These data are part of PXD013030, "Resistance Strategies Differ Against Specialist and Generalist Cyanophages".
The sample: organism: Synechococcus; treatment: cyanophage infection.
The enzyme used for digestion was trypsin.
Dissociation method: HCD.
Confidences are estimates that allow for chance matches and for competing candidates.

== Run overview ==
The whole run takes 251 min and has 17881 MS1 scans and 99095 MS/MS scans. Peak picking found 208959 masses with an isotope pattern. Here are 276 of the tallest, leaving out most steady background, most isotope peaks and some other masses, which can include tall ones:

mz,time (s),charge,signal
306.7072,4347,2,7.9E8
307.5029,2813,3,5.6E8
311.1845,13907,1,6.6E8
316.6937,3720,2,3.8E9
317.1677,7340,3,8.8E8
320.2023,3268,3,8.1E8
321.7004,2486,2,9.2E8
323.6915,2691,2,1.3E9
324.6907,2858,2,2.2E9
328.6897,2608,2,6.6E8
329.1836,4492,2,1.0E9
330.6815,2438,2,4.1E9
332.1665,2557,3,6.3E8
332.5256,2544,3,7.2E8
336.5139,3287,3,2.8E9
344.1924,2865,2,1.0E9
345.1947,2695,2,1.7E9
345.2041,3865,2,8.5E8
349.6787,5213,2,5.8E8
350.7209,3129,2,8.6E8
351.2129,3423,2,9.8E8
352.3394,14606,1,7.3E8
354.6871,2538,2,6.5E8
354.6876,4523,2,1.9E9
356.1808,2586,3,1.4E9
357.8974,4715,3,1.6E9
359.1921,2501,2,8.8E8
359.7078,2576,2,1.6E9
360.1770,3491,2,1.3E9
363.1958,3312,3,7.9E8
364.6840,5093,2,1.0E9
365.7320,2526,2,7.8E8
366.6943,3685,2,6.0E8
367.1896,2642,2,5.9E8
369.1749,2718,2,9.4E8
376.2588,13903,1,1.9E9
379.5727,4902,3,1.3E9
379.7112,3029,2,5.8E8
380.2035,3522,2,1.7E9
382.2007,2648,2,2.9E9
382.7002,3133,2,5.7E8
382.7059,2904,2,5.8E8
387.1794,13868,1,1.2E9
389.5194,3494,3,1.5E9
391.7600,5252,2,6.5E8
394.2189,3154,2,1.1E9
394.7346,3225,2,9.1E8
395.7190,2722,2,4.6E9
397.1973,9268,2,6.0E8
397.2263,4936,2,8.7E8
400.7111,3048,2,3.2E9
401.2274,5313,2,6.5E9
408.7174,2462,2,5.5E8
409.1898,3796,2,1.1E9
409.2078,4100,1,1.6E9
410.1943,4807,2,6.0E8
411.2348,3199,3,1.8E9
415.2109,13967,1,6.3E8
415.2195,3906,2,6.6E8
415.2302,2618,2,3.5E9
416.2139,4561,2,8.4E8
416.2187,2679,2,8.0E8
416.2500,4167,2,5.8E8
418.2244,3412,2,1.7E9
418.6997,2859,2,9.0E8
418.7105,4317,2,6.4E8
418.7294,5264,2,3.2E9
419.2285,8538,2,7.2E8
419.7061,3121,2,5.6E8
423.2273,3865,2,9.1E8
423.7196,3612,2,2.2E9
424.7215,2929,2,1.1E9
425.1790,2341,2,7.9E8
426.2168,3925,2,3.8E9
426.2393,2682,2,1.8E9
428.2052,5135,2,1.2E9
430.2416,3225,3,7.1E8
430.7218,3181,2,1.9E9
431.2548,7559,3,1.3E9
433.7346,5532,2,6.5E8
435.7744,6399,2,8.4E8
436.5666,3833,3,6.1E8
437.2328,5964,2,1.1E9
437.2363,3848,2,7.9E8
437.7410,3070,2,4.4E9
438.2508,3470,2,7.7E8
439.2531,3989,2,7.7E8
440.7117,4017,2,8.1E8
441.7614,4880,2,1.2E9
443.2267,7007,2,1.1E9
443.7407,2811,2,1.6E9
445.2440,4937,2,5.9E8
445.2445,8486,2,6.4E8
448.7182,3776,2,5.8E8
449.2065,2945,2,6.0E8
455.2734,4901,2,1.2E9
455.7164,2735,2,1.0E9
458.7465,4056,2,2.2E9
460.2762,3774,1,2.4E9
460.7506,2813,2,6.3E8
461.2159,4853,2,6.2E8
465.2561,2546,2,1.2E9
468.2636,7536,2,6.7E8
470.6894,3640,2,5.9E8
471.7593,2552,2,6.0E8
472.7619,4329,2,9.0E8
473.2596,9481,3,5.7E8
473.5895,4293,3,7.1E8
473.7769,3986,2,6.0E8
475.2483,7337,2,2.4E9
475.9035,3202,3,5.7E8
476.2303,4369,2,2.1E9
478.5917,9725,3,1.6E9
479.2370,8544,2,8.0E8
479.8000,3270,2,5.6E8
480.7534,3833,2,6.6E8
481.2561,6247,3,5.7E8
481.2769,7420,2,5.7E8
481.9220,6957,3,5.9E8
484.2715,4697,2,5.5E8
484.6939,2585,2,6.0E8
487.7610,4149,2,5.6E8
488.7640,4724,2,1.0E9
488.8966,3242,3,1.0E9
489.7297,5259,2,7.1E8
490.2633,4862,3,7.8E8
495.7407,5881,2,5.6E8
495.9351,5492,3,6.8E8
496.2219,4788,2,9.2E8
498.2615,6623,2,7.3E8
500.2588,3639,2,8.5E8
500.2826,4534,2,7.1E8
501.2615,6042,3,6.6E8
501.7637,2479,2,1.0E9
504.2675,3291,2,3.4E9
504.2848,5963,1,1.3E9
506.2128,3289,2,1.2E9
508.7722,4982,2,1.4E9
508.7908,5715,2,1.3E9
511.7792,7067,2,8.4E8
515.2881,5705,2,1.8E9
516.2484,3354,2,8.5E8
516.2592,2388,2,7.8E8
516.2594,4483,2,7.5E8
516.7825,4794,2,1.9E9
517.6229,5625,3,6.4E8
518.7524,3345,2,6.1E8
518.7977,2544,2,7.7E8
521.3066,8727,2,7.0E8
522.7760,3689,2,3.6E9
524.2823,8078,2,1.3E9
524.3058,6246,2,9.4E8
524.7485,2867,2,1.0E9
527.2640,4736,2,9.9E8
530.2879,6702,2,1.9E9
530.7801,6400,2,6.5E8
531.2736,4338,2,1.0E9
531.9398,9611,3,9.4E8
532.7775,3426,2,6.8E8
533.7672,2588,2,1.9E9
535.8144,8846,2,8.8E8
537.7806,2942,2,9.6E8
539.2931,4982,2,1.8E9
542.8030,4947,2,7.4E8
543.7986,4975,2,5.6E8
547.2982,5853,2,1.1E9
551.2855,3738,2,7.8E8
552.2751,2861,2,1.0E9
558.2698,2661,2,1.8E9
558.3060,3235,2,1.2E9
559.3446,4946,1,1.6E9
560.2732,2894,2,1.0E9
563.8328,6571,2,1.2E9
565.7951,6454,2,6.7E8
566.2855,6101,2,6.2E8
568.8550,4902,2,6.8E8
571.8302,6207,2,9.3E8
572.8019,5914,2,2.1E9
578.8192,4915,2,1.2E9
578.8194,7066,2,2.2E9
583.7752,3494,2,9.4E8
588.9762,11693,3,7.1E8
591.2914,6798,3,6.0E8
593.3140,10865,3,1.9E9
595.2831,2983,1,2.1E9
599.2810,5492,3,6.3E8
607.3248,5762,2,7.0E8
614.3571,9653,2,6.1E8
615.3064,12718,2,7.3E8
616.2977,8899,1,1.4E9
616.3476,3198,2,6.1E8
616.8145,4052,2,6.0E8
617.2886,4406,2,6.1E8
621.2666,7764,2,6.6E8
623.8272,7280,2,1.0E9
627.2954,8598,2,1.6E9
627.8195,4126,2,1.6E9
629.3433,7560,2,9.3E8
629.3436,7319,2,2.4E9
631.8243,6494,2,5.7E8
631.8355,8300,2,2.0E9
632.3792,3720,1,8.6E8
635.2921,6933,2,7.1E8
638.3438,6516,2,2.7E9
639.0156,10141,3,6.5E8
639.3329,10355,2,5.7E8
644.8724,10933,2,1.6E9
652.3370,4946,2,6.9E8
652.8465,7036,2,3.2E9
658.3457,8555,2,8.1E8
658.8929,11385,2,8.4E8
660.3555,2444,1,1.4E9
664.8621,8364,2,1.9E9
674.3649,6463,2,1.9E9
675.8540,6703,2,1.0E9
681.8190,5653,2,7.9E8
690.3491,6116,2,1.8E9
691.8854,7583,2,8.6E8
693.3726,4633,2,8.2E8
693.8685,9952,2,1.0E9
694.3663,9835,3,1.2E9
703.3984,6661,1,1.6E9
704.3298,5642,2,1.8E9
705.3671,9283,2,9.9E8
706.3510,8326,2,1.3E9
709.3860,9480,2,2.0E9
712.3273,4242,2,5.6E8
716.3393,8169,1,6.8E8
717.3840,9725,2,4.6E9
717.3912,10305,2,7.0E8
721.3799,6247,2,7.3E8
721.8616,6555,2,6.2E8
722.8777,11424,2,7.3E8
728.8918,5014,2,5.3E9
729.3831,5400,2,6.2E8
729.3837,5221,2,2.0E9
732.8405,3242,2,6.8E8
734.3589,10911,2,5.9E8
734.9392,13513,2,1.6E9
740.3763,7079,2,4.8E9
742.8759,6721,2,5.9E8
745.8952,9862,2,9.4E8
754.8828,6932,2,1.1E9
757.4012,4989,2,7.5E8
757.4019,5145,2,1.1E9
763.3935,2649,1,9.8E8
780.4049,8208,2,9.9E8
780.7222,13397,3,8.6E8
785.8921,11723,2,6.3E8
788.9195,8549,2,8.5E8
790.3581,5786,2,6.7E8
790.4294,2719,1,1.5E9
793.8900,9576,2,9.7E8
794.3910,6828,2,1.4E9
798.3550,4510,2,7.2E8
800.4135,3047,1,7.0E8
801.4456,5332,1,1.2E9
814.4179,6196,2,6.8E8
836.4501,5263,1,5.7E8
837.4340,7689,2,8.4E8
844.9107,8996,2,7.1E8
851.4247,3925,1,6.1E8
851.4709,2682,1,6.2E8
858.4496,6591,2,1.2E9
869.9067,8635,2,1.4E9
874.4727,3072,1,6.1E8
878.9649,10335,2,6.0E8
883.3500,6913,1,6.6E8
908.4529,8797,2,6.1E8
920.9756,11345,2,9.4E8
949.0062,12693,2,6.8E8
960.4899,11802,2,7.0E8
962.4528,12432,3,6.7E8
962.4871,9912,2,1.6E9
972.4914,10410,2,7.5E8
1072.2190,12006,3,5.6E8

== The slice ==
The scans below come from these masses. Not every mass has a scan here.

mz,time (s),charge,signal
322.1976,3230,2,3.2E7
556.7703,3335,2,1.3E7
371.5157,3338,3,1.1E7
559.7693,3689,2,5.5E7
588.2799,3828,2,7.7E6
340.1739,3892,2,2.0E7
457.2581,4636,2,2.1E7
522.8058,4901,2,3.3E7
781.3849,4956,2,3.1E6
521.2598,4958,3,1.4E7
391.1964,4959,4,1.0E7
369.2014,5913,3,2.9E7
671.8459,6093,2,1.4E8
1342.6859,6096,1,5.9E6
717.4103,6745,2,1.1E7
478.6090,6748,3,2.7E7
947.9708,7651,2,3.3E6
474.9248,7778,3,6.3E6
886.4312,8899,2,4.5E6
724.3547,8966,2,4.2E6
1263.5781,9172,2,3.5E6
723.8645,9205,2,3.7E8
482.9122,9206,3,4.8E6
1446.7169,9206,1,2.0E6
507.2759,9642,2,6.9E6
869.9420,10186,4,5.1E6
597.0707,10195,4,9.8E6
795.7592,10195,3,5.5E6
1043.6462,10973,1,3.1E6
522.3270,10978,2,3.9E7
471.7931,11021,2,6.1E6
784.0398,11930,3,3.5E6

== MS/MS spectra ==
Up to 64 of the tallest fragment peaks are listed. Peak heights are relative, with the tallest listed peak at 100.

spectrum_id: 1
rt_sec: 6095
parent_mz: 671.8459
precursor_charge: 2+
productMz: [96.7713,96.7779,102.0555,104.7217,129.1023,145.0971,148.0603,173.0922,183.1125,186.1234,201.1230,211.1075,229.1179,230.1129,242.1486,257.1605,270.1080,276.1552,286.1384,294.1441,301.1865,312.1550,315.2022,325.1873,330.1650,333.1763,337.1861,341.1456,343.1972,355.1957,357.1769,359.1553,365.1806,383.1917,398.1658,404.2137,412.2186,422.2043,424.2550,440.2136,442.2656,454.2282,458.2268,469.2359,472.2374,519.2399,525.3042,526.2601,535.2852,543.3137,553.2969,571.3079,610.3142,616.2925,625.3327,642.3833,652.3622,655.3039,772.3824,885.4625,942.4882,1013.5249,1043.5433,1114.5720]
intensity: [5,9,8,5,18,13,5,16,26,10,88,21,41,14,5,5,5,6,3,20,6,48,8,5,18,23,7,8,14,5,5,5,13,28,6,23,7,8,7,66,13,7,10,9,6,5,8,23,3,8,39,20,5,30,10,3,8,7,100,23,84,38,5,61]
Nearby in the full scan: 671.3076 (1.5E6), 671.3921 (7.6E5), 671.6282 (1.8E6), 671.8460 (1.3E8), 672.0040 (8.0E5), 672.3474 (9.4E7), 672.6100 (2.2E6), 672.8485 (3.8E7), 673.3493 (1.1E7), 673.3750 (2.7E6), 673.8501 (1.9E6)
Fragment assignments: y1 148.0603, y2 276.1552, y3 333.1763, y4 404.2137, y5 519.2399, y6 616.2925, y8 772.3824, y9 885.4625, y10 942.4882, y11 1013.5249, y12 1114.5720, b2 229.1179, b3 330.1650, b5 458.2268, b6 571.3079, y7-18 655.3039, b2-18 211.1075, b3-18 312.1550, b4-18 383.1917, b5-18 440.2136, b6-18 553.2969, b7-18 652.3622, a1 102.0555, a2 201.1230, a6 543.3137, TA-28 internal 145.0971, TA internal 173.0922, GK internal 186.1234, TAG internal 230.1129, AGL internal 242.1486, AGK internal 257.1605, GPD internal 270.1080, GPDA internal 341.1456, TAGL internal 343.1972
Possible peptides:
1. EVTAGLVGPDAGKE - 99%

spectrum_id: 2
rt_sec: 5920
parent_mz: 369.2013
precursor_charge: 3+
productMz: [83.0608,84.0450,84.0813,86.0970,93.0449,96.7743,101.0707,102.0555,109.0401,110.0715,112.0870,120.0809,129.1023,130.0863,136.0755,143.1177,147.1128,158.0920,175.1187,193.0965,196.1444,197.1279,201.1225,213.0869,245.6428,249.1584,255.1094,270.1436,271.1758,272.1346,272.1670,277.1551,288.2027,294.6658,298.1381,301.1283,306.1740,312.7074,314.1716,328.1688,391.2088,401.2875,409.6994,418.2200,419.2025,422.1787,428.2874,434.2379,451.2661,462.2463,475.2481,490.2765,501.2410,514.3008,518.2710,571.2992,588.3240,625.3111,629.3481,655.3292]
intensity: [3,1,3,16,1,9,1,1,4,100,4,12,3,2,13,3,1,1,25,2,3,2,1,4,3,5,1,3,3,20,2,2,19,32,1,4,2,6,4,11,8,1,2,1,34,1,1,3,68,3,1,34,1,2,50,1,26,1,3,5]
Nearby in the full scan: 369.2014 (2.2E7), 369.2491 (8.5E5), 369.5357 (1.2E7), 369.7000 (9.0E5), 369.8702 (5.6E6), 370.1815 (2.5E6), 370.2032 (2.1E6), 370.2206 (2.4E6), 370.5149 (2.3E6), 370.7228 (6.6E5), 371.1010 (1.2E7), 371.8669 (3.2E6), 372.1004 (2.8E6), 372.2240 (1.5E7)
Fragment assignments: y1 175.1187, y2 288.2027, y3 451.2661, y4 588.3240, y4^2 294.6658, y7^2 475.2481, b2 272.1346, b3 419.2025, b4 518.2710, b5 655.3292, b5^2 328.1688, b6^2 409.6994, y1-17 158.0920, y2-17 271.1758, y3-17 434.2379, y4-17 571.2992, b2-17 255.1094, b4-17 501.2410, a3 391.2088, a4 490.2765, YL-28 internal 249.1584, YL internal 277.1551, HY internal 301.1283, Imm-L/I 86.0970, Imm-H 110.0715, Imm-R-17 112.0870, Imm-F 120.0809, Imm-Y 136.0755
Possible peptides:
1. RDFVHYLR - 99%

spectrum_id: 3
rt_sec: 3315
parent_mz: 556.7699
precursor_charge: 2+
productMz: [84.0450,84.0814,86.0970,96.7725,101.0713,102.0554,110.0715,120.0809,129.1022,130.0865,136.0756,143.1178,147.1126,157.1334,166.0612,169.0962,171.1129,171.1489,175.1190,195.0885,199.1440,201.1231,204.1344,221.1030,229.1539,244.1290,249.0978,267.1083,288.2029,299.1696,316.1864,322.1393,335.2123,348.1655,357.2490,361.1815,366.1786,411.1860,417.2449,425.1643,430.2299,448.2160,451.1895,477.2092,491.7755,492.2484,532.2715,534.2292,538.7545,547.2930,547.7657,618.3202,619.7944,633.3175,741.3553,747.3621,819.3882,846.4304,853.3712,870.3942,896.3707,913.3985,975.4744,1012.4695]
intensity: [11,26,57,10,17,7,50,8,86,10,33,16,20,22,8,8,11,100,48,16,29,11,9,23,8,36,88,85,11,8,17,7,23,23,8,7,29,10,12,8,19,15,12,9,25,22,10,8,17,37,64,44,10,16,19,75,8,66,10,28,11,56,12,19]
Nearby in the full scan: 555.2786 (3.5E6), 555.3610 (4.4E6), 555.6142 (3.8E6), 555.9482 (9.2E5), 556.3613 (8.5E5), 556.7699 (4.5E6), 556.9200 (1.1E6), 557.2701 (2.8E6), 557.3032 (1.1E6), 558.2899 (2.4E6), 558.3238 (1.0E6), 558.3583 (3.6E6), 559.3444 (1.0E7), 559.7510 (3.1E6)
Fragment assignments: y1 175.1190, y3 361.1815, y4 448.2160, y6 618.3202, y7 747.3621, y8 846.4304, y9^2 492.2484, b2 267.1083, b3 366.1786, b2-18 249.0978, b3-18 348.1655, b4-18 477.2092, b5-18 534.2292, a1 102.0554, precursor-18^2 547.7657, GL-28 internal 143.1178, GL internal 171.1129, LS internal 201.1231, Imm-E-18 84.0450, Imm-L/I 86.0970, Imm-H 110.0715
Possible peptides:
1. EHVEGLSGER - 99%

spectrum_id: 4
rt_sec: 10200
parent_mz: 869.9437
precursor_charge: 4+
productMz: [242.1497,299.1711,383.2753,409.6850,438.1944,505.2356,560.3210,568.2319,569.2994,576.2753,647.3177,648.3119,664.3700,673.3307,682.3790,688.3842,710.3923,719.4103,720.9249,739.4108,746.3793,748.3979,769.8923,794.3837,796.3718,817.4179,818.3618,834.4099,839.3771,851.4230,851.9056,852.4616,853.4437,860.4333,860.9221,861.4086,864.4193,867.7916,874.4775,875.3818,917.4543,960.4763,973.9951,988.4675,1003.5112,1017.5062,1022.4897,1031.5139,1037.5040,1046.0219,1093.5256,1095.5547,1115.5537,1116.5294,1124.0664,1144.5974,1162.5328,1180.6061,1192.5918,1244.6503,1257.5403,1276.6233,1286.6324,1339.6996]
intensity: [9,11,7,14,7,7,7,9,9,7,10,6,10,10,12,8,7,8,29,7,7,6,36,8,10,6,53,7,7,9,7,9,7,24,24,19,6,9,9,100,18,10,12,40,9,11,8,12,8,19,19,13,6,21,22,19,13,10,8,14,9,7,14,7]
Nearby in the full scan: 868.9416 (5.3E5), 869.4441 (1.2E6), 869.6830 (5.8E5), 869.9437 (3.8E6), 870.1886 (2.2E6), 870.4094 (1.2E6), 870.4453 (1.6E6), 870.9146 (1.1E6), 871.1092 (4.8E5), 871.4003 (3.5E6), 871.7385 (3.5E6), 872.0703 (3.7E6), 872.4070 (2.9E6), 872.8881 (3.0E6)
Fragment assignments: y4 505.2356, y7 818.3618, y7^2 409.6850, y8 875.3818, y8^2 438.1944, y9 988.4675, y10 1116.5294, y12 1286.6324, b3 383.2753, b8 960.4763, b9 1031.5139, b10 1144.5974, b16^2 860.4333, b17^2 917.4543, b18^2 973.9951, b19^2 1017.5062, b20^2 1046.0219, b21^2 1095.5547, b22^2 1124.0664, b23^2 1180.6061, b25^3 867.7916, y22-18^2 1093.5256, b16-18^2 851.4230, b20-17^2 1037.5040, b22-17^2 1115.5537, LQ internal 242.1497, GLQ internal 299.1711
Possible peptides:
1. LLRPDDYSALKDSTSGNLSGVGLQLGPSEQSDR isolated at M+1 - 90%

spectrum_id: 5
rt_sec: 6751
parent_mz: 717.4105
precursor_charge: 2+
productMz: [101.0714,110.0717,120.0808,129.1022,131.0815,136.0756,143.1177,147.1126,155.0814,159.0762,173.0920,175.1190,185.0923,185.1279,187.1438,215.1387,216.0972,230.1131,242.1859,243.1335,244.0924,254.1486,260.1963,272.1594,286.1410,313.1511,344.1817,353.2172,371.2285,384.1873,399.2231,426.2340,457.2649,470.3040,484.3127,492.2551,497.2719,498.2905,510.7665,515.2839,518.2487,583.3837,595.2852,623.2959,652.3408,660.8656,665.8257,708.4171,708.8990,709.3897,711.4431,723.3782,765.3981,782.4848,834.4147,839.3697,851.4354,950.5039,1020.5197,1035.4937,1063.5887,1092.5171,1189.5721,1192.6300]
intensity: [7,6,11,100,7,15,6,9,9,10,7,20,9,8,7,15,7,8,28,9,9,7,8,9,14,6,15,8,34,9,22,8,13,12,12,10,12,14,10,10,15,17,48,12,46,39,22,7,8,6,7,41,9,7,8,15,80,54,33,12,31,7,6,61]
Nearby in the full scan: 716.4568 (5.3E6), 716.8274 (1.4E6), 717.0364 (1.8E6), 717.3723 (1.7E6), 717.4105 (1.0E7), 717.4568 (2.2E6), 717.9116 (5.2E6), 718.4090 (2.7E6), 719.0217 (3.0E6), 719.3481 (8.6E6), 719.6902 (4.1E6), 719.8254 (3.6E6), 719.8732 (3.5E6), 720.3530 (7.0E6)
Fragment assignments: y1 175.1190, y6 652.3408, y7 723.3782, y8 851.4354, y9 950.5039, y10 1063.5887, y11 1192.6300, y12^2 660.8656, b2 242.1859, b3 371.2285, b4 484.3127, b5 583.3837, b6 711.4431, y8-17 834.4147, b3-18 353.2172, precursor-17^2 708.8990, AT-18 internal 155.0814, AT internal 173.0920, EL-28 internal 215.1387, GAT internal 230.1131, EL internal 243.1335, Imm-Q 101.0714, Imm-F 120.0808
Possible peptides:
1. IKELVQAGATTFR - 99%

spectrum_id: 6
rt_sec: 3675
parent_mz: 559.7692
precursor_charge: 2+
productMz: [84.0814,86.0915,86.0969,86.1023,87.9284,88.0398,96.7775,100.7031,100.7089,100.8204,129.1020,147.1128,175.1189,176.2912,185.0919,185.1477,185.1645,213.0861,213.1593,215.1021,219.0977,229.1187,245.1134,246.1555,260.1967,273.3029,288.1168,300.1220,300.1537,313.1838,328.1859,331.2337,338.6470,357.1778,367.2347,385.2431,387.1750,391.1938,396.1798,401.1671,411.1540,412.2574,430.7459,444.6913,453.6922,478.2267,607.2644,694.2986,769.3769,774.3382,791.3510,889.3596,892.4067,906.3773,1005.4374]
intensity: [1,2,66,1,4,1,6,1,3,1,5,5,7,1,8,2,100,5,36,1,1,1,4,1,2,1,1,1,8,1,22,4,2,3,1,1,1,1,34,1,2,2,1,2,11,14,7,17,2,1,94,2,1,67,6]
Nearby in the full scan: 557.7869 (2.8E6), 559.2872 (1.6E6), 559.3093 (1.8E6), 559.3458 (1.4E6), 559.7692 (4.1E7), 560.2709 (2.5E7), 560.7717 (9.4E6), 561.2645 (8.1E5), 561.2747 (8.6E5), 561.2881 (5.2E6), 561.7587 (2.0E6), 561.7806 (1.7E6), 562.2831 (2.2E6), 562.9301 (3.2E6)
Fragment assignments: y1 175.1189, y3 391.1938, y4 478.2267, y5 607.2644, y6 694.2986, y7 791.3510, y7^2 396.1798, y8 906.3773, y8^2 453.6922, y9 1005.4374, b2 213.1593, b3 328.1859, y6-18^2 338.6470, y7-18^2 387.1750, y8-17 889.3596, y8-18^2 444.6913, a2 185.1645, PS internal 185.0919, DP internal 213.0861, VD internal 215.1021, PSES internal 401.1671, Imm-L/I 86.0969, Imm-D 88.0398
Possible peptides:
1. LVDPSESSER - 99%

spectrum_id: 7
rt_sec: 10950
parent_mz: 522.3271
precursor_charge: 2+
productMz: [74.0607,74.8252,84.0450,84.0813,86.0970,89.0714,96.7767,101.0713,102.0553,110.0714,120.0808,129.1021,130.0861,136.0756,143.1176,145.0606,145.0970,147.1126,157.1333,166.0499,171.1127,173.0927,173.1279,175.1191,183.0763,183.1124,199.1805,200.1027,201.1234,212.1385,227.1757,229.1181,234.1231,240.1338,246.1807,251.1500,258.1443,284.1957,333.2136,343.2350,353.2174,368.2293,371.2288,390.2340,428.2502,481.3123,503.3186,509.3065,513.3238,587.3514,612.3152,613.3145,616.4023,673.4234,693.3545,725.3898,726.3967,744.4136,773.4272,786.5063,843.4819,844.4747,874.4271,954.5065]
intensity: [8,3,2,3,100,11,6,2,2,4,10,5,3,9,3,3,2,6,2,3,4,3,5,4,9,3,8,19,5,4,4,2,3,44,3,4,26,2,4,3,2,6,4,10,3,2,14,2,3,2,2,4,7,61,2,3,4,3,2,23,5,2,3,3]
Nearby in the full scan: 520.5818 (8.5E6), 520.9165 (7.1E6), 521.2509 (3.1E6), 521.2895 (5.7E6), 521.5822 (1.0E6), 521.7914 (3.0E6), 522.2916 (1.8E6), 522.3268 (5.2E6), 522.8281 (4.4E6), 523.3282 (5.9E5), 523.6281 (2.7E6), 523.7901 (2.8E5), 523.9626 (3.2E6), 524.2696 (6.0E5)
Fragment assignments: y1 147.1126, y2 246.1807, y3 333.2136, y4 390.2340, y5 503.3186, y6 616.4023, y7 673.4234, y8 786.5063, b2 145.0606, b3 258.1443, b4 371.2288, b5 428.2502, y1-18 129.1021, y1-17 130.0861, b3-18 240.1338, b4-18 353.2174, a4 343.2350, precursor-18^2 513.3238, LG-28 internal 143.1176, LG internal 171.1127, SL-28 internal 173.1279, SL-18 internal 183.1124, LL-28 internal 199.1805, SL internal 201.1234, LL internal 227.1757, LLG internal 284.1957, Imm-K-17 84.0813, Imm-L/I 86.0970
Possible peptides:
1. GSLLGIIGSVK - 99%

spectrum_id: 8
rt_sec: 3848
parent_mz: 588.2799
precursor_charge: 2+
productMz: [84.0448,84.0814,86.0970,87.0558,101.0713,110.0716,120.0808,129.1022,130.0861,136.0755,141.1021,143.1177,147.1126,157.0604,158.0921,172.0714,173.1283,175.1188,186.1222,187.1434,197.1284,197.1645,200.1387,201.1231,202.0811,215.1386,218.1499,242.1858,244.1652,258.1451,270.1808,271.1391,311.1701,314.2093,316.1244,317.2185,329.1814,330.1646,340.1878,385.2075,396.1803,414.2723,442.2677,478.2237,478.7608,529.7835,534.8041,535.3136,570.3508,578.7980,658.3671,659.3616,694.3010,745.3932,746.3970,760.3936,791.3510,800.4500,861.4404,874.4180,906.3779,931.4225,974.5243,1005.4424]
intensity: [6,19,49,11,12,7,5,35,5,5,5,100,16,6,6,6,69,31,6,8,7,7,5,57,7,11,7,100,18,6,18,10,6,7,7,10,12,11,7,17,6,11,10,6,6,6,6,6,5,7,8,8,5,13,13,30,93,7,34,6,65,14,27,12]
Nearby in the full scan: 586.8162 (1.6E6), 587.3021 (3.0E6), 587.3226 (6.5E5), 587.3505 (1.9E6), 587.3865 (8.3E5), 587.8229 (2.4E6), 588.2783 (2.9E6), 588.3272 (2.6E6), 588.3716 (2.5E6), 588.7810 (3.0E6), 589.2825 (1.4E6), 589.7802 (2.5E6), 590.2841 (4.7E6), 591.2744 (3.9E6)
Relative to scan 6, this peptide measures about 57.02 Da heavier. The peaks in common include that scan's y1, y4, y6, y7, y7^2, y8 and y9. Shifted by that mass: that scan's b2 to 270.1808, b3 to 385.2075.
Fragment assignments: y1 175.1188, y4 478.2237, y6 694.3010, y7 791.3510, y7^2 396.1803, y8 906.3779, y9 1005.4424, b2 270.1808, b3 385.2075, y1-17 158.0921, a1 143.1177, a2 242.1858, Imm-E-18 84.0448, Imm-L/I 86.0970
Possible peptides:
1. [Carbamidomethyl]-LVDPSESSER - 80%
2. other - 20%

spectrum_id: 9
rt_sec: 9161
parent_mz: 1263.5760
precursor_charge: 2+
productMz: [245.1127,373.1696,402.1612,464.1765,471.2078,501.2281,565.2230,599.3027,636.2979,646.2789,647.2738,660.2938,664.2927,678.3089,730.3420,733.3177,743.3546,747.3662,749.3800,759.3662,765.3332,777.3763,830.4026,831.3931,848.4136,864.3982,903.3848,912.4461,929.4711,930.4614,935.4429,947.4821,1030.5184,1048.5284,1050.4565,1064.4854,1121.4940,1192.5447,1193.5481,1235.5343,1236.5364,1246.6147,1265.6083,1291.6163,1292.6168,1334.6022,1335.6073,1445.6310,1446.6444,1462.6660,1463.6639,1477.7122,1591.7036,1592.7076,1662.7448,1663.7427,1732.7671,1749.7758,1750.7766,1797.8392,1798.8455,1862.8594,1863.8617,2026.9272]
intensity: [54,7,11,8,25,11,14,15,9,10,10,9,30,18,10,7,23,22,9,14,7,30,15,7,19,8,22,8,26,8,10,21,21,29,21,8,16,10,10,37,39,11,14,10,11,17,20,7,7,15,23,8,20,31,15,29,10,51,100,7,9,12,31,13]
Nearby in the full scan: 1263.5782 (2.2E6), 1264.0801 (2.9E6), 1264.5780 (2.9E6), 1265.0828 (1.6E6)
Fragment assignments: y2 245.1127, y4 471.2078, y5 599.3027, y7 743.3546, y8 903.3848, y9 1050.4565, y10 1121.4940, y11 1235.5343, y12 1334.6022, y13 1462.6660, y14 1591.7036, y15 1662.7448, y16 1749.7758, y17 1862.8594, b4 373.1696, b5 501.2281, b6 664.2927, b7 777.3763, b9 935.4429, b10 1064.4854, b11 1192.5447, b12 1291.6163, y13-17 1445.6310, b6-18 646.2789, b6-17 647.2738, b7-18 759.3662, a6 636.2979, a7 749.3800, TGDQ internal 402.1612, GDQY internal 464.1765, b11 13C 1193.5481, y11 13C 1236.5364, b12 13C 1292.6168, y12 13C 1335.6073, y13-17 13C 1446.6444, y13 13C 1463.6639, y14 13C 1592.7076, y15 13C 1663.7427, y16 13C 1750.7766
Possible peptides:
1. VTGDQYISAEQVNAFC[Carbamidomethyl]GSKPEPE - 99%

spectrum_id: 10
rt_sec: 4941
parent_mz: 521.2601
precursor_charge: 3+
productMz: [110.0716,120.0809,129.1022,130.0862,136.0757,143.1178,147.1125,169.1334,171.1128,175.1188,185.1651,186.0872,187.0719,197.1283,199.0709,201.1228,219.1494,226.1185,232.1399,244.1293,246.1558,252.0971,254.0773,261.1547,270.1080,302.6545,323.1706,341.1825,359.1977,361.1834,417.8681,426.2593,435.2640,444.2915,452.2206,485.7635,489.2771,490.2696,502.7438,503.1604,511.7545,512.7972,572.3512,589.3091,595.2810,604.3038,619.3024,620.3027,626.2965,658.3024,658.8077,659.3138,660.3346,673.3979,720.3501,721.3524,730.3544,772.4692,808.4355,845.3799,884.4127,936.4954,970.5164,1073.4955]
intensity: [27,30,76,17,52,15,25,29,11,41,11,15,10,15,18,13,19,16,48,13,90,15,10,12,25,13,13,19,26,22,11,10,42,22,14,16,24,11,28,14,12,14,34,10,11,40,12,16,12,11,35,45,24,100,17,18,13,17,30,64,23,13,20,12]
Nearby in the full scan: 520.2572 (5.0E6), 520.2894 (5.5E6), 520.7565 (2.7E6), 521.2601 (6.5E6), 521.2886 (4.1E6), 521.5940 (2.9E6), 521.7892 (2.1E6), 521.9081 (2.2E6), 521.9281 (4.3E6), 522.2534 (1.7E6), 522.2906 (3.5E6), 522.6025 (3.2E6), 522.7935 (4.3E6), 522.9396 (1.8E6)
Fragment assignments: y1 175.1188, y2 246.1558, y3 361.1834, y4 489.2771, y5 604.3038, y5^2 302.6545, y6^2 359.1977, b5 659.3138, b6 730.3544, b7 845.3799, b9 1073.4955, b11^2 658.8077
Possible peptides:
1. LREMEADLDKDAR - 99%
Likely co-fragmented peptide: DGPVTQAVVR (2+, m/z 521.29): b3 270.1080, y4 444.2915, y5 572.3512, y6 673.3979, y7 772.4692

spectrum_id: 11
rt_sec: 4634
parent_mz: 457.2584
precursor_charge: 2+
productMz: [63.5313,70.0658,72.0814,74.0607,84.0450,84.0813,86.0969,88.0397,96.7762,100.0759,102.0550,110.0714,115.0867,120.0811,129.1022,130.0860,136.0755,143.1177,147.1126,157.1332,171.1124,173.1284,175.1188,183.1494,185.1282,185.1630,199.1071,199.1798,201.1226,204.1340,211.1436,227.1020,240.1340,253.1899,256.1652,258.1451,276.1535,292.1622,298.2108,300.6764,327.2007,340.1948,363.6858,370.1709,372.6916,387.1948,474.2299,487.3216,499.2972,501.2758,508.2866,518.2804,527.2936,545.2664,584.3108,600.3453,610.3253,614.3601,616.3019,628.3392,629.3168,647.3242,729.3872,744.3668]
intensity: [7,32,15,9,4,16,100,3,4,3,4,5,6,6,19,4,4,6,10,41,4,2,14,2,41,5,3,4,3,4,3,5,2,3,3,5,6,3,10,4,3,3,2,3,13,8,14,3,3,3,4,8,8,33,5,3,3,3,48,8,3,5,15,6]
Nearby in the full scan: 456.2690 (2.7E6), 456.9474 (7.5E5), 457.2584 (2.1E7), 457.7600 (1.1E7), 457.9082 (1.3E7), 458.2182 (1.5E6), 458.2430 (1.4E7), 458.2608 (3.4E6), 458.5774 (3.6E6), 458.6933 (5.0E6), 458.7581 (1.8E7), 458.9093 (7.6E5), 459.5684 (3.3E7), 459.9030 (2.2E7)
Fragment assignments: y1 175.1188, y3 387.1948, y4 474.2299, y5 545.2664, y6 616.3019, y7 729.3872, b2 185.1282, b3 298.2108, y3-17 370.1709, a2 157.1332, IAA internal 256.1652, Imm-P 70.0658, Imm-L/I 86.0969, Imm-D 88.0397
Possible peptides:
1. ALIAASPDR - 99%

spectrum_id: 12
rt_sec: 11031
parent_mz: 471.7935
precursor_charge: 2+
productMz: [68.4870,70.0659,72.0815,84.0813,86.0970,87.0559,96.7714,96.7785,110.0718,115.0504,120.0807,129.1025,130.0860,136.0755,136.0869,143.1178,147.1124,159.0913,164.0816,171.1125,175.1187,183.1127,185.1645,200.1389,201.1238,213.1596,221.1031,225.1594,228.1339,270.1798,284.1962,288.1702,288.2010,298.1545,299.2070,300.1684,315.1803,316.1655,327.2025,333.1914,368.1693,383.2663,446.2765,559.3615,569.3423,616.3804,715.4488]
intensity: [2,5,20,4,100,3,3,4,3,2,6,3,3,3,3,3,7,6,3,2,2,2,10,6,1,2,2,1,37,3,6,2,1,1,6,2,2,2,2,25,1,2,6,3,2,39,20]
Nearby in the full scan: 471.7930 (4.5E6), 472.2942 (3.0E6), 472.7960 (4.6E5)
Fragment assignments: y1 147.1124, y2 333.1914, y3 446.2765, y4 559.3615, y5 616.3804, y6 715.4488, b2 115.0504, b3 228.1339, b4 327.2025, y1-18 129.1025, y1-17 130.0860, y2-18 315.1803, y2-17 316.1655, a2 87.0559, a3 200.1389, a4 299.2070, GL-28 internal 143.1178, GL internal 171.1125, LV-28 internal 185.1645, LV internal 213.1596, GLV internal 270.1798, GLI internal 284.1962, IW internal 300.1684, LVGL internal 383.2663, Imm-V 72.0815, Imm-K-17 84.0813, Imm-L/I 86.0970, Imm-W 159.0913
Possible peptides:
1. GGLVGLIWK - 99%

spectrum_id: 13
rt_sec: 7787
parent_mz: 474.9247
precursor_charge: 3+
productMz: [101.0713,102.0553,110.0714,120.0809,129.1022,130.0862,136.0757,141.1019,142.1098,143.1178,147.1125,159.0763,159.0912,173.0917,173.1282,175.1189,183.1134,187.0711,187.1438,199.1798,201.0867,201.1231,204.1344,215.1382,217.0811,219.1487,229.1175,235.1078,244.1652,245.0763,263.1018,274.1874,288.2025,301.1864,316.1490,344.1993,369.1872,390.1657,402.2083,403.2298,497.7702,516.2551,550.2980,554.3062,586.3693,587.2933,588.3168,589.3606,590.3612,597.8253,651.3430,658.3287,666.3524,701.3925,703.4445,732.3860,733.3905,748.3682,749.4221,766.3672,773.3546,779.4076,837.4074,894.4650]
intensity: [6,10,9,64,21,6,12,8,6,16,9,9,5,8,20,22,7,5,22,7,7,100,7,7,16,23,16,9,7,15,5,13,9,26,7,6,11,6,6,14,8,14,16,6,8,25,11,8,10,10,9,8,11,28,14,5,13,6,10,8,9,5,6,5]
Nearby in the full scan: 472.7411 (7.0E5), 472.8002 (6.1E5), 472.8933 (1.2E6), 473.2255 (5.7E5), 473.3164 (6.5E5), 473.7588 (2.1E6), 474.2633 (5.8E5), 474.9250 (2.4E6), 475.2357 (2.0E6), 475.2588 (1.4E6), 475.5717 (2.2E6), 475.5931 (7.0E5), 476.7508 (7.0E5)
Fragment assignments: y1 147.1125, y2 244.1652, y5 666.3524, y8^2 497.7702, y9^2 554.3062, y10^2 597.8253, b2 229.1175, b3 316.1490, y1-18 129.1022, y1-17 130.0862, a2 201.1231, Imm-E 102.0553, Imm-H 110.0714
Possible peptides:
1. DLSLTNIH[Carbamidomethyl]EVPK - 45%
2. DLSLTNIHE[Carbamidomethyl]VPK - 25%
3. other - 30%
The peaks do not settle the modification site.

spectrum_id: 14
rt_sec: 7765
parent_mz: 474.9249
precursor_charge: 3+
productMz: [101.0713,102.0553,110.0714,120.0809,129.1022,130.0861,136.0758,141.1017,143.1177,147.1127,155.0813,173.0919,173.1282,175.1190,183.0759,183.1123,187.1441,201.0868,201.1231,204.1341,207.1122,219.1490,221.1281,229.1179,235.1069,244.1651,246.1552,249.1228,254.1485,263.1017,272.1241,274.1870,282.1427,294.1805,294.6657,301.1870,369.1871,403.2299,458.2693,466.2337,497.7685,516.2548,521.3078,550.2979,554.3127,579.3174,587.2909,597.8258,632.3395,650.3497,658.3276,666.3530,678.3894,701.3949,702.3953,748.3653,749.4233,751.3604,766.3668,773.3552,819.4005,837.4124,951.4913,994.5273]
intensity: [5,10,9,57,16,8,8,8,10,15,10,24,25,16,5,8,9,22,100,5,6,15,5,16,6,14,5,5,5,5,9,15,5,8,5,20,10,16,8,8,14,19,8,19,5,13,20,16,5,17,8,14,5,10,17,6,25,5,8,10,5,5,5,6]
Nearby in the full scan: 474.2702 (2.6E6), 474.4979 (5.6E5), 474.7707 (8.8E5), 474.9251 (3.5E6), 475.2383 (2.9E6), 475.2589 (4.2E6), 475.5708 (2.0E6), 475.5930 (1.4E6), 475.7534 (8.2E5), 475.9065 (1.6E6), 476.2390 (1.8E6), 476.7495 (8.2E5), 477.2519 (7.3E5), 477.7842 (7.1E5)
Fragment assignments: y1 147.1127, y2 244.1651, y5 666.3530, y8 994.5273, y8^2 497.7685, y9^2 554.3127, y10^2 597.8258, b2 229.1179, b8 951.4913, y1-18 129.1022, y1-17 130.0861, a2 201.1231, Imm-E 102.0553, Imm-H 110.0714
Possible peptides:
1. DLSLTNIH[Carbamidomethyl]EVPK - 55%
2. DLSLTNIHE[Carbamidomethyl]VPK - 15%
3. other - 30%
The peaks do not settle the modification site.

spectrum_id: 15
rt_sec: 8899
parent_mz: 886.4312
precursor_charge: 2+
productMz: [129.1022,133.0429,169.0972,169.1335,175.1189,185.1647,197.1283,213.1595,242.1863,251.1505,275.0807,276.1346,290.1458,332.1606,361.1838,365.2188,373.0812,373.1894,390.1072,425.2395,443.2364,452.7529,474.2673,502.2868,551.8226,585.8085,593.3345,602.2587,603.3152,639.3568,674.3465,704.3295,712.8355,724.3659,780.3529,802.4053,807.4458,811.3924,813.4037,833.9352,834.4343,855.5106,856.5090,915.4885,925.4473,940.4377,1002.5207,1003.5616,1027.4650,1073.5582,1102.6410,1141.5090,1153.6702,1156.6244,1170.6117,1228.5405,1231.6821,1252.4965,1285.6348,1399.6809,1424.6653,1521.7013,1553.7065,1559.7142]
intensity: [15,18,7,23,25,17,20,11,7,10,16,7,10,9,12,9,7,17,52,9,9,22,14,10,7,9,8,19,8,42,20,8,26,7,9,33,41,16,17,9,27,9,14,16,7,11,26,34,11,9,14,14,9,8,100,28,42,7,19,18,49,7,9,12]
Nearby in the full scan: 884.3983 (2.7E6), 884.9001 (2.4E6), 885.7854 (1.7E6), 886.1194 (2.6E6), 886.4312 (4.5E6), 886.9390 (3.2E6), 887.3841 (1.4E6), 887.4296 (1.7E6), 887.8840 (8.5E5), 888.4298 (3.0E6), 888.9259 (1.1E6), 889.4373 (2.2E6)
Fragment assignments: y1 175.1189, y2 290.1458, y3 361.1838, y4 474.2673, y5 603.3152, y6 674.3465, y7 802.4053, y8 915.4885, y9 1002.5207, y10 1073.5582, y11 1170.6117, y11^2 585.8085, y12 1285.6348, y13 1399.6809, y14 1559.7142, y14^2 780.3529, b2 213.1595, b3 373.1894, b5 602.2587, a2 185.1647, C[Carbamidomethyl]ND internal 390.1072, Imm-C(cam) 133.0429
Possible peptides:
1. LVC[Carbamidomethyl]NDPASIQAELADR - 90%

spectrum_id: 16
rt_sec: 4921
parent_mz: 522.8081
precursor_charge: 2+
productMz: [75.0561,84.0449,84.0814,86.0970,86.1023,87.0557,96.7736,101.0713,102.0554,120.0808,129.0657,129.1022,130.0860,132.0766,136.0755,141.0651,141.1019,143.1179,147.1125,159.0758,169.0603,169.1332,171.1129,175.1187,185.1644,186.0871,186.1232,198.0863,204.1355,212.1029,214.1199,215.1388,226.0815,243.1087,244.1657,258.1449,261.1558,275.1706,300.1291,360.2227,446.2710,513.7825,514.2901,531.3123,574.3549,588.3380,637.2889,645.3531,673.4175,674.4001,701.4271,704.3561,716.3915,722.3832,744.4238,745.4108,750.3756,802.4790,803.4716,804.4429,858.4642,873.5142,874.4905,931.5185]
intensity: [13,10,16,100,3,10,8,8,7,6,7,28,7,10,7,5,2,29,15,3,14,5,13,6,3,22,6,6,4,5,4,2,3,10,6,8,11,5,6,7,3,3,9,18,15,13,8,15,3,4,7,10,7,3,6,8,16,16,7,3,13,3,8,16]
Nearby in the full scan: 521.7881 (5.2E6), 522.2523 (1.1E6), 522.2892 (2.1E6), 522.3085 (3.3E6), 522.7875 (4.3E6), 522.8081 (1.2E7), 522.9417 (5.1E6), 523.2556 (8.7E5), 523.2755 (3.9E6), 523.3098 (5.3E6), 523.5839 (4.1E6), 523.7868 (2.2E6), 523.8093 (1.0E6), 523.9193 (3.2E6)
Fragment assignments: y1 147.1125, y2 261.1558, y3 360.2227, y5 574.3549, y6 673.4175, y8 874.4905, y9 931.5185, b2 171.1129, b3 258.1449, y1-18 129.1022, y1-17 130.0860, a2 143.1179, precursor-17^2 514.2901, Imm-K-17 84.0814, Imm-L/I 86.0970, Imm-N 87.0557
Possible peptides:
1. IGSNVTIVNK - 99%

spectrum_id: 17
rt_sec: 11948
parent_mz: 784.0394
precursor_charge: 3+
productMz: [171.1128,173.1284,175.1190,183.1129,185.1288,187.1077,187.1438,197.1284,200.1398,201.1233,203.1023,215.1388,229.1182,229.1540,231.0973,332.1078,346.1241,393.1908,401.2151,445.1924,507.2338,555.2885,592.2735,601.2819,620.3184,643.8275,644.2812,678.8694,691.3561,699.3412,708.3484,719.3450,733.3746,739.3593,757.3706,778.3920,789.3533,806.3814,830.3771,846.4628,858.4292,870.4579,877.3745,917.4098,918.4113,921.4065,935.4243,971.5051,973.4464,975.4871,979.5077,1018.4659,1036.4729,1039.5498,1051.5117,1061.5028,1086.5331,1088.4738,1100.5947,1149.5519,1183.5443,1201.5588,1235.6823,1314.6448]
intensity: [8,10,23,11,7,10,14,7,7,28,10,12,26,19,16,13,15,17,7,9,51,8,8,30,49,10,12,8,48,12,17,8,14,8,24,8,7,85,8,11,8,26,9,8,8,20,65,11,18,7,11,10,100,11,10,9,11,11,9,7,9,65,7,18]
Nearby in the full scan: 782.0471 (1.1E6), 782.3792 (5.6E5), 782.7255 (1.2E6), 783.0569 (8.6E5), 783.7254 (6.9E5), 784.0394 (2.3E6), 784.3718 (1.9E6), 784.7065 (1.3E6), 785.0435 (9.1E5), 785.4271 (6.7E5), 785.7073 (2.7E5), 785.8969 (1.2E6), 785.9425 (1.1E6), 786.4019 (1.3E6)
Fragment assignments: y1 175.1190, y3 393.1908, y4 507.2338, y5 620.3184, y6 691.3561, y7 806.3814, y8 935.4243, y9 1036.4729, y10 1149.5519, y19^2 1061.5028, b2 229.1182, b7 757.3706, b8 870.4579, b9 971.5051, b10 1086.5331, b11 1201.5588, b11^2 601.2819, b12 1314.6448, b13^2 708.3484, b15^2 830.3771, y7-17 789.3533, y8-18 917.4098, y9-18 1018.4659, b7-18 739.3593, b11-18 1183.5443, b11-18^2 592.2735, b13-18^2 699.3412, a2 201.1233, AL internal 185.1288, LT-28 internal 187.1438, LT-18 internal 197.1284, TE-28 internal 203.1023, LT internal 215.1388, TE internal 231.0973, TDD internal 332.1078, TED internal 346.1241, LTDD internal 445.1924, y8-18 13C 918.4113
Possible peptides:
1. LDGDDKLLTDDITEDALNSMR - 99%

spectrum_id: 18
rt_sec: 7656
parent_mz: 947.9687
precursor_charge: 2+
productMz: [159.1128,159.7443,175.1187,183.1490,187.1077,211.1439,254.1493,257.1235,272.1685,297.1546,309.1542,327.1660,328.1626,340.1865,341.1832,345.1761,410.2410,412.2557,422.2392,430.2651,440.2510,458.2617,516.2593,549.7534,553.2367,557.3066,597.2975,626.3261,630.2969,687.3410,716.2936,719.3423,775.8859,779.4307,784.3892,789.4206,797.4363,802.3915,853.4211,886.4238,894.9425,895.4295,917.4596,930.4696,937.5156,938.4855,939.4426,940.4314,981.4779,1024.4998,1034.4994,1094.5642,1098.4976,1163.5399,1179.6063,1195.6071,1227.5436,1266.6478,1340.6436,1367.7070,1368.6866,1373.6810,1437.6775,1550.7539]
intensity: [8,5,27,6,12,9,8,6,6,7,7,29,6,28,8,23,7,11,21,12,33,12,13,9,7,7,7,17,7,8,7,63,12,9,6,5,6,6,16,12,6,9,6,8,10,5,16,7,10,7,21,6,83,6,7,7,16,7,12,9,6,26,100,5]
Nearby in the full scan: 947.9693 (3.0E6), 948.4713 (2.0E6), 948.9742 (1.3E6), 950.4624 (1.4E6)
Fragment assignments: y1 175.1187, y2 272.1685, y4 516.2593, y5 630.2969, y7 886.4238, y9 1098.4976, y9^2 549.7534, y10 1227.5436, y12 1437.6775, y12^2 719.3423, y13 1550.7539, y13^2 775.8859, b2 187.1077, b4 345.1761, b5 458.2617, b8 797.4363, y9-64 1034.4994, y10-64 1163.5399, y12-64 1373.6810, y12-64^2 687.3410, b4-18 327.1660, b5-18 440.2510, b8-18 779.4307, a2 159.1128, a5 430.2651, LP-28 internal 183.1490, LP internal 211.1439, QQ internal 257.1235, PLE internal 340.1865
Possible peptides:
1. SVGTLPLEPDQQNPM[Oxidation]PR - 99%

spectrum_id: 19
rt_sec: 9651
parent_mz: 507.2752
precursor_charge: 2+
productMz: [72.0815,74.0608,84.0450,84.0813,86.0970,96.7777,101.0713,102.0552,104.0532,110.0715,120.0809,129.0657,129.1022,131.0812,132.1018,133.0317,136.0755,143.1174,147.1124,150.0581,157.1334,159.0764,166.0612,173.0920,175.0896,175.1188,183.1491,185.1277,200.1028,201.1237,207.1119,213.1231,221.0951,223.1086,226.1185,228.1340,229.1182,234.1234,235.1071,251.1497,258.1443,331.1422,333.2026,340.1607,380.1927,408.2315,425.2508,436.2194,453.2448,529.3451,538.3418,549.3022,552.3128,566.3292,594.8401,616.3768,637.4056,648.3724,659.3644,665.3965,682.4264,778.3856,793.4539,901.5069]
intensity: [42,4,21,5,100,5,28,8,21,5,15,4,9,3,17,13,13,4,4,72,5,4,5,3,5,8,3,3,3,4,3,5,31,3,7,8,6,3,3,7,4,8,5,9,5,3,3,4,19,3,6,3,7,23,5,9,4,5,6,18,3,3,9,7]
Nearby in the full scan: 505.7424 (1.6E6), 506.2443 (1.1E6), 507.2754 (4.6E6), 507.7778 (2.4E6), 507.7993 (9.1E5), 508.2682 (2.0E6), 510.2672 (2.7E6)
Fragment assignments: y1 150.0581, y2 221.0951, b4 453.2448, b5 566.3292, b6 665.3965, b7 793.4539, y3-18 331.1422, b4-17 436.2194, b5-17 549.3022, b6-17 648.3724, a2 183.1491, a4 425.2508, a6 637.4056, QA internal 200.1028, PQ internal 226.1185, NL internal 228.1340, PQN internal 340.1607, PQNLV internal 552.3128, Imm-V 72.0815, Imm-Q-17 84.0450, Imm-L/I 86.0970, Imm-Q 101.0713, Imm-M 104.0532
Possible peptides:
1. LPQNLVQAM - 99%

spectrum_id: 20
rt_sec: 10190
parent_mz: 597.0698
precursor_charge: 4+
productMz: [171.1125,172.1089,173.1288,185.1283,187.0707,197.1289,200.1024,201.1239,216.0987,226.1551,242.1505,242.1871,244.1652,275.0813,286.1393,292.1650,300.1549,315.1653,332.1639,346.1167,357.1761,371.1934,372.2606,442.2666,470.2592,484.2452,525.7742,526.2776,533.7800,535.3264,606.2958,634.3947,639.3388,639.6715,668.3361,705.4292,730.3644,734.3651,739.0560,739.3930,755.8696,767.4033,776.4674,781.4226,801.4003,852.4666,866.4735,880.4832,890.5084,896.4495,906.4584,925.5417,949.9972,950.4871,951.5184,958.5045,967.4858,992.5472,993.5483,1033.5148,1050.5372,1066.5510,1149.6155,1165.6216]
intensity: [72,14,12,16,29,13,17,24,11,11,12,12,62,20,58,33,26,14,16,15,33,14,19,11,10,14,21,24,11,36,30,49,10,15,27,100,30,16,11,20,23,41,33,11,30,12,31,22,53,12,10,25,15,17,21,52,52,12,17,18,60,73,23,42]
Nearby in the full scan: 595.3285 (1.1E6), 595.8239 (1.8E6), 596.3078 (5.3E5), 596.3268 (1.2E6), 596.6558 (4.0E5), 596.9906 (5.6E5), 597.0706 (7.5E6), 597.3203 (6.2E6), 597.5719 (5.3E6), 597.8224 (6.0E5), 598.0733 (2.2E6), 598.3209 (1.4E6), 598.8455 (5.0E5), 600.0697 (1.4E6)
Fragment assignments: y2 244.1652, y3 372.2606, y4 535.3264, y5 634.3947, y6 705.4292, y7 776.4674, y8 890.5084, y9 1050.5372, y9^2 525.7742, y10 1149.6155, y15^2 852.4666, y17^2 958.5045, y17^3 639.3388, y20^3 739.0560, b2 171.1125, b3 286.1393, b4 357.1761, b5 470.2592, b9 951.5184, b10 1066.5510, b10^2 533.7800, y2-18 226.1551, y9-17 1033.5148, y17-17^2 949.9972, a5 442.2666, AL internal 185.1283, DA internal 187.0707, AAV internal 242.1505, C[Carbamidomethyl]N internal 275.0813, YK internal 292.1650, DAL internal 300.1549, C[Carbamidomethyl]NA internal 346.1167, PDRLDA internal 668.3361, y9^2 13C 526.2776, y17^3 13C 639.6715, y20^3 13C 739.3930
Possible peptides:
1. AVDALPDRLDAVVC[Carbamidomethyl]NAAVYKPK - 98%

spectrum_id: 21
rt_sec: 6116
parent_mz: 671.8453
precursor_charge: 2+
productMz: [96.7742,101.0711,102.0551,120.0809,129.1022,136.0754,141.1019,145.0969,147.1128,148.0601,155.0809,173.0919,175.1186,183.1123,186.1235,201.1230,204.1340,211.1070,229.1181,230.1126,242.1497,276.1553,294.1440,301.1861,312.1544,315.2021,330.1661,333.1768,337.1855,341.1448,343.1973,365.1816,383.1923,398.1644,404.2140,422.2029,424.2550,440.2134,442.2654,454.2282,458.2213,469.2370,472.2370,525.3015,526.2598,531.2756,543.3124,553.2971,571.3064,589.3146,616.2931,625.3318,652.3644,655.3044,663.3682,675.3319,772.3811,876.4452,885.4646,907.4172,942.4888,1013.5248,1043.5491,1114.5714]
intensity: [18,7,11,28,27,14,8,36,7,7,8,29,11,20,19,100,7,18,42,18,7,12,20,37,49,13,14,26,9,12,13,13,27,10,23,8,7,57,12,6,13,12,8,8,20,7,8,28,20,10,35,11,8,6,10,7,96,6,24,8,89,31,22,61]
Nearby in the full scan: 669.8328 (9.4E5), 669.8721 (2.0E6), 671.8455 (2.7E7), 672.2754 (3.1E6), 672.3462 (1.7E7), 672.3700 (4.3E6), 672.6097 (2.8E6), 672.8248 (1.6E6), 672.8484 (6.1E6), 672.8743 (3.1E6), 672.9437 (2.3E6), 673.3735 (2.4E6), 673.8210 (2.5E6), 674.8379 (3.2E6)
The same precursor as scan 1 and at about the same time. The peaks in common include scan 1's y3, y4, y6, y8, y9, y10, y11 and y12.
Fragment assignments: y1 148.0601, y2 276.1553, y3 333.1768, y4 404.2140, y6 616.2931, y8 772.3811, y9 885.4646, y10 942.4888, y11 1013.5248, y12 1114.5714, b2 229.1181, b3 330.1661, b5 458.2213, b6 571.3064, y7-18 655.3044, b2-18 211.1070, b3-18 312.1544, b4-18 383.1923, b5-18 440.2134, b6-18 553.2971, b7-18 652.3644, b13-18^2 589.3146, a1 102.0551, a2 201.1230, a6 543.3124, TA-28 internal 145.0969, GP internal 155.0809, TA internal 173.0919, GK internal 186.1235, TAG internal 230.1126, AGL internal 242.1497, GPDA internal 341.1448, TAGL internal 343.1973, PDAGK internal 469.2370
Possible peptides:
1. EVTAGLVGPDAGKE - 99%

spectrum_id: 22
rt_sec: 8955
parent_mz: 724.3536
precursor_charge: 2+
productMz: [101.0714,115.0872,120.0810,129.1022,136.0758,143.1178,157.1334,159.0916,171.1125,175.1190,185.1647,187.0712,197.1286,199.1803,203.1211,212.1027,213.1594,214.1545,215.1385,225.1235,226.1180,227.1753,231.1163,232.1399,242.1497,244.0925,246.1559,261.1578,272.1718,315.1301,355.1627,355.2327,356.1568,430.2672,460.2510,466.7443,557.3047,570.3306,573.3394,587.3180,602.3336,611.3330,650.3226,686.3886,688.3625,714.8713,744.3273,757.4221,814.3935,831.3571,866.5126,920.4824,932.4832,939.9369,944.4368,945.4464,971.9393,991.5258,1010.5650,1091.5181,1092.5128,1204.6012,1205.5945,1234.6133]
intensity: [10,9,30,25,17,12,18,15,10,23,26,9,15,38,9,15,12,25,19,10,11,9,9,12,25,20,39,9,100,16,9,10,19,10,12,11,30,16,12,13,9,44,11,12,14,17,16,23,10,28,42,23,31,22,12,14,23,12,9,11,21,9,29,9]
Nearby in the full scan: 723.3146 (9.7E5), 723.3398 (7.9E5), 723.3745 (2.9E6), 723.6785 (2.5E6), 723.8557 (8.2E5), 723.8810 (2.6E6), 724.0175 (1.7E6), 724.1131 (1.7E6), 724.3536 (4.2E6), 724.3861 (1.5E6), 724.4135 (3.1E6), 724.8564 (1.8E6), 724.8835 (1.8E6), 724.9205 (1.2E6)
Fragment assignments: y1 175.1190, y2 272.1718, y4 460.2510, y5 573.3394, y6 688.3625, y8 932.4832, y8^2 466.7443, b2-18 225.1235, a2 215.1385, Imm-F 120.0810
Possible peptides:
1. ELGDTPFN[Deamidated]ITSPR - 99%

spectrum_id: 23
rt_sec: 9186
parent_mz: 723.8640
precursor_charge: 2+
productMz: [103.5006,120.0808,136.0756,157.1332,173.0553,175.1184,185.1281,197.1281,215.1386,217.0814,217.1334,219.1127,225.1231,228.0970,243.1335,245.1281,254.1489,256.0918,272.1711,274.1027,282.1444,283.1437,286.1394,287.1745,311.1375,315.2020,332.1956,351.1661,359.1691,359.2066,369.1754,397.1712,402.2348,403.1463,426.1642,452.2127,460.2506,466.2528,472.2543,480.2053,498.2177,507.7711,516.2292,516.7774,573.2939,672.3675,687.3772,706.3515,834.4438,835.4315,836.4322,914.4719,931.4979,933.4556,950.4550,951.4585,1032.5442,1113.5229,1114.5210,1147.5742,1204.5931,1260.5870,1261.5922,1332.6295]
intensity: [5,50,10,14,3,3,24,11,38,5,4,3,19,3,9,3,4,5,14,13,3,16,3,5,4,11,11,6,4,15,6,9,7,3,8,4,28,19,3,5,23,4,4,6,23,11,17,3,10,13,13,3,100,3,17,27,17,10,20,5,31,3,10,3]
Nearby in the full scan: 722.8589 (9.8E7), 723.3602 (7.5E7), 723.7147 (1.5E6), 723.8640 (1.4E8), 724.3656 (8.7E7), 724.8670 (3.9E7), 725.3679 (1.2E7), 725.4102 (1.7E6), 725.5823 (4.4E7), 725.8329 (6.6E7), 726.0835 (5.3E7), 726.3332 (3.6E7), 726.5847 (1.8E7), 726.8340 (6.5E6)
Relative to scan 22, the neutral mass is about 0.98 Da lighter. The peaks in common include scan 22's y1, y2 and y4. Moved by the same mass, divided by the ion's charge: that scan's y6 to 687.3772, y8 to 931.4979, y8^2 to 466.2528.
Fragment assignments: y1 175.1184, y2 272.1711, y3 359.2066, y4 460.2506, y6 687.3772, y7 834.4438, y8 931.4979, y8^2 466.2528, y9 1032.5442, y9^2 516.7774, y10 1147.5742, y11 1204.5931, b2 243.1335, b5 516.2292, y8-17 914.4719, y9-18^2 507.7711, b2-18 225.1231, b3-18 282.1444, b4-18 397.1712, b5-18 498.2177, a2 215.1386, GD internal 173.0553, DT internal 217.0814, PF-28 internal 217.1334, PF internal 245.1281, GDT-18 internal 256.0918, GDT internal 274.1027, LGD internal 286.1394, PFN internal 359.1691, PFNI internal 472.2543, Imm-F 120.0808
Possible peptides:
1. ELGDTPFNITSPR - 99%
Likely co-fragmented peptide: LAFYDYVGNSPAK (2+, m/z 722.86): b2 185.1281, y3 315.2020, b3 332.1956, y4 402.2348, y6 573.2939, y7 672.3675, y8 835.4315, y9 950.4550, y10 1113.5229, y11 1260.5870

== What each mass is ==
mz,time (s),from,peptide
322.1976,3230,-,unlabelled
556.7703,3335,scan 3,EHVEGLSGER
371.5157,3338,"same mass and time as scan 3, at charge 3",EHVEGLSGER
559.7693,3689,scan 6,LVDPSESSER
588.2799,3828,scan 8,[Carbamidomethyl]-LVDPSESSER (uncertain)
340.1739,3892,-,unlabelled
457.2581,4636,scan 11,ALIAASPDR
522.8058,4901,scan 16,IGSNVTIVNK
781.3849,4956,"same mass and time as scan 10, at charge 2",LREMEADLDKDAR
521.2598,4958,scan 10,LREMEADLDKDAR
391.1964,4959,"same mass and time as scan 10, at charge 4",LREMEADLDKDAR
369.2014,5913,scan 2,RDFVHYLR
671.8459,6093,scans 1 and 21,EVTAGLVGPDAGKE
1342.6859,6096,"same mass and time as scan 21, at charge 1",EVTAGLVGPDAGKE
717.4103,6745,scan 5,IKELVQAGATTFR
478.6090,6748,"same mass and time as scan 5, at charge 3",IKELVQAGATTFR
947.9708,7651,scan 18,SVGTLPLEPDQQNPM[Oxidation]PR
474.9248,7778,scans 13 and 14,DLSLTNIH[Carbamidomethyl]EVPK (uncertain)
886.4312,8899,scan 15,LVC[Carbamidomethyl]NDPASIQAELADR
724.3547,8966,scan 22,ELGDTPFN[Deamidated]ITSPR
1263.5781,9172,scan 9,VTGDQYISAEQVNAFC[Carbamidomethyl]GSKPEPE
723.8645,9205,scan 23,ELGDTPFNITSPR
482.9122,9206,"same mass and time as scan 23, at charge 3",ELGDTPFNITSPR
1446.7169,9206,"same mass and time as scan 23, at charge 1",ELGDTPFNITSPR
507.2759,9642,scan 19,LPQNLVQAM
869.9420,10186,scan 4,LLRPDDYSALKDSTSGNLSGVGLQLGPSEQSDR isolated at M+1
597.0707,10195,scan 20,AVDALPDRLDAVVC[Carbamidomethyl]NAAVYKPK
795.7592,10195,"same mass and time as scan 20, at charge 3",AVDALPDRLDAVVC[Carbamidomethyl]NAAVYKPK
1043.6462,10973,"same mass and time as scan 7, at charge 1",GSLLGIIGSVK
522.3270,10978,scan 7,GSLLGIIGSVK
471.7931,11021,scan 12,GGLVGLIWK
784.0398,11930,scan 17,LDGDDKLLTDDITEDALNSMR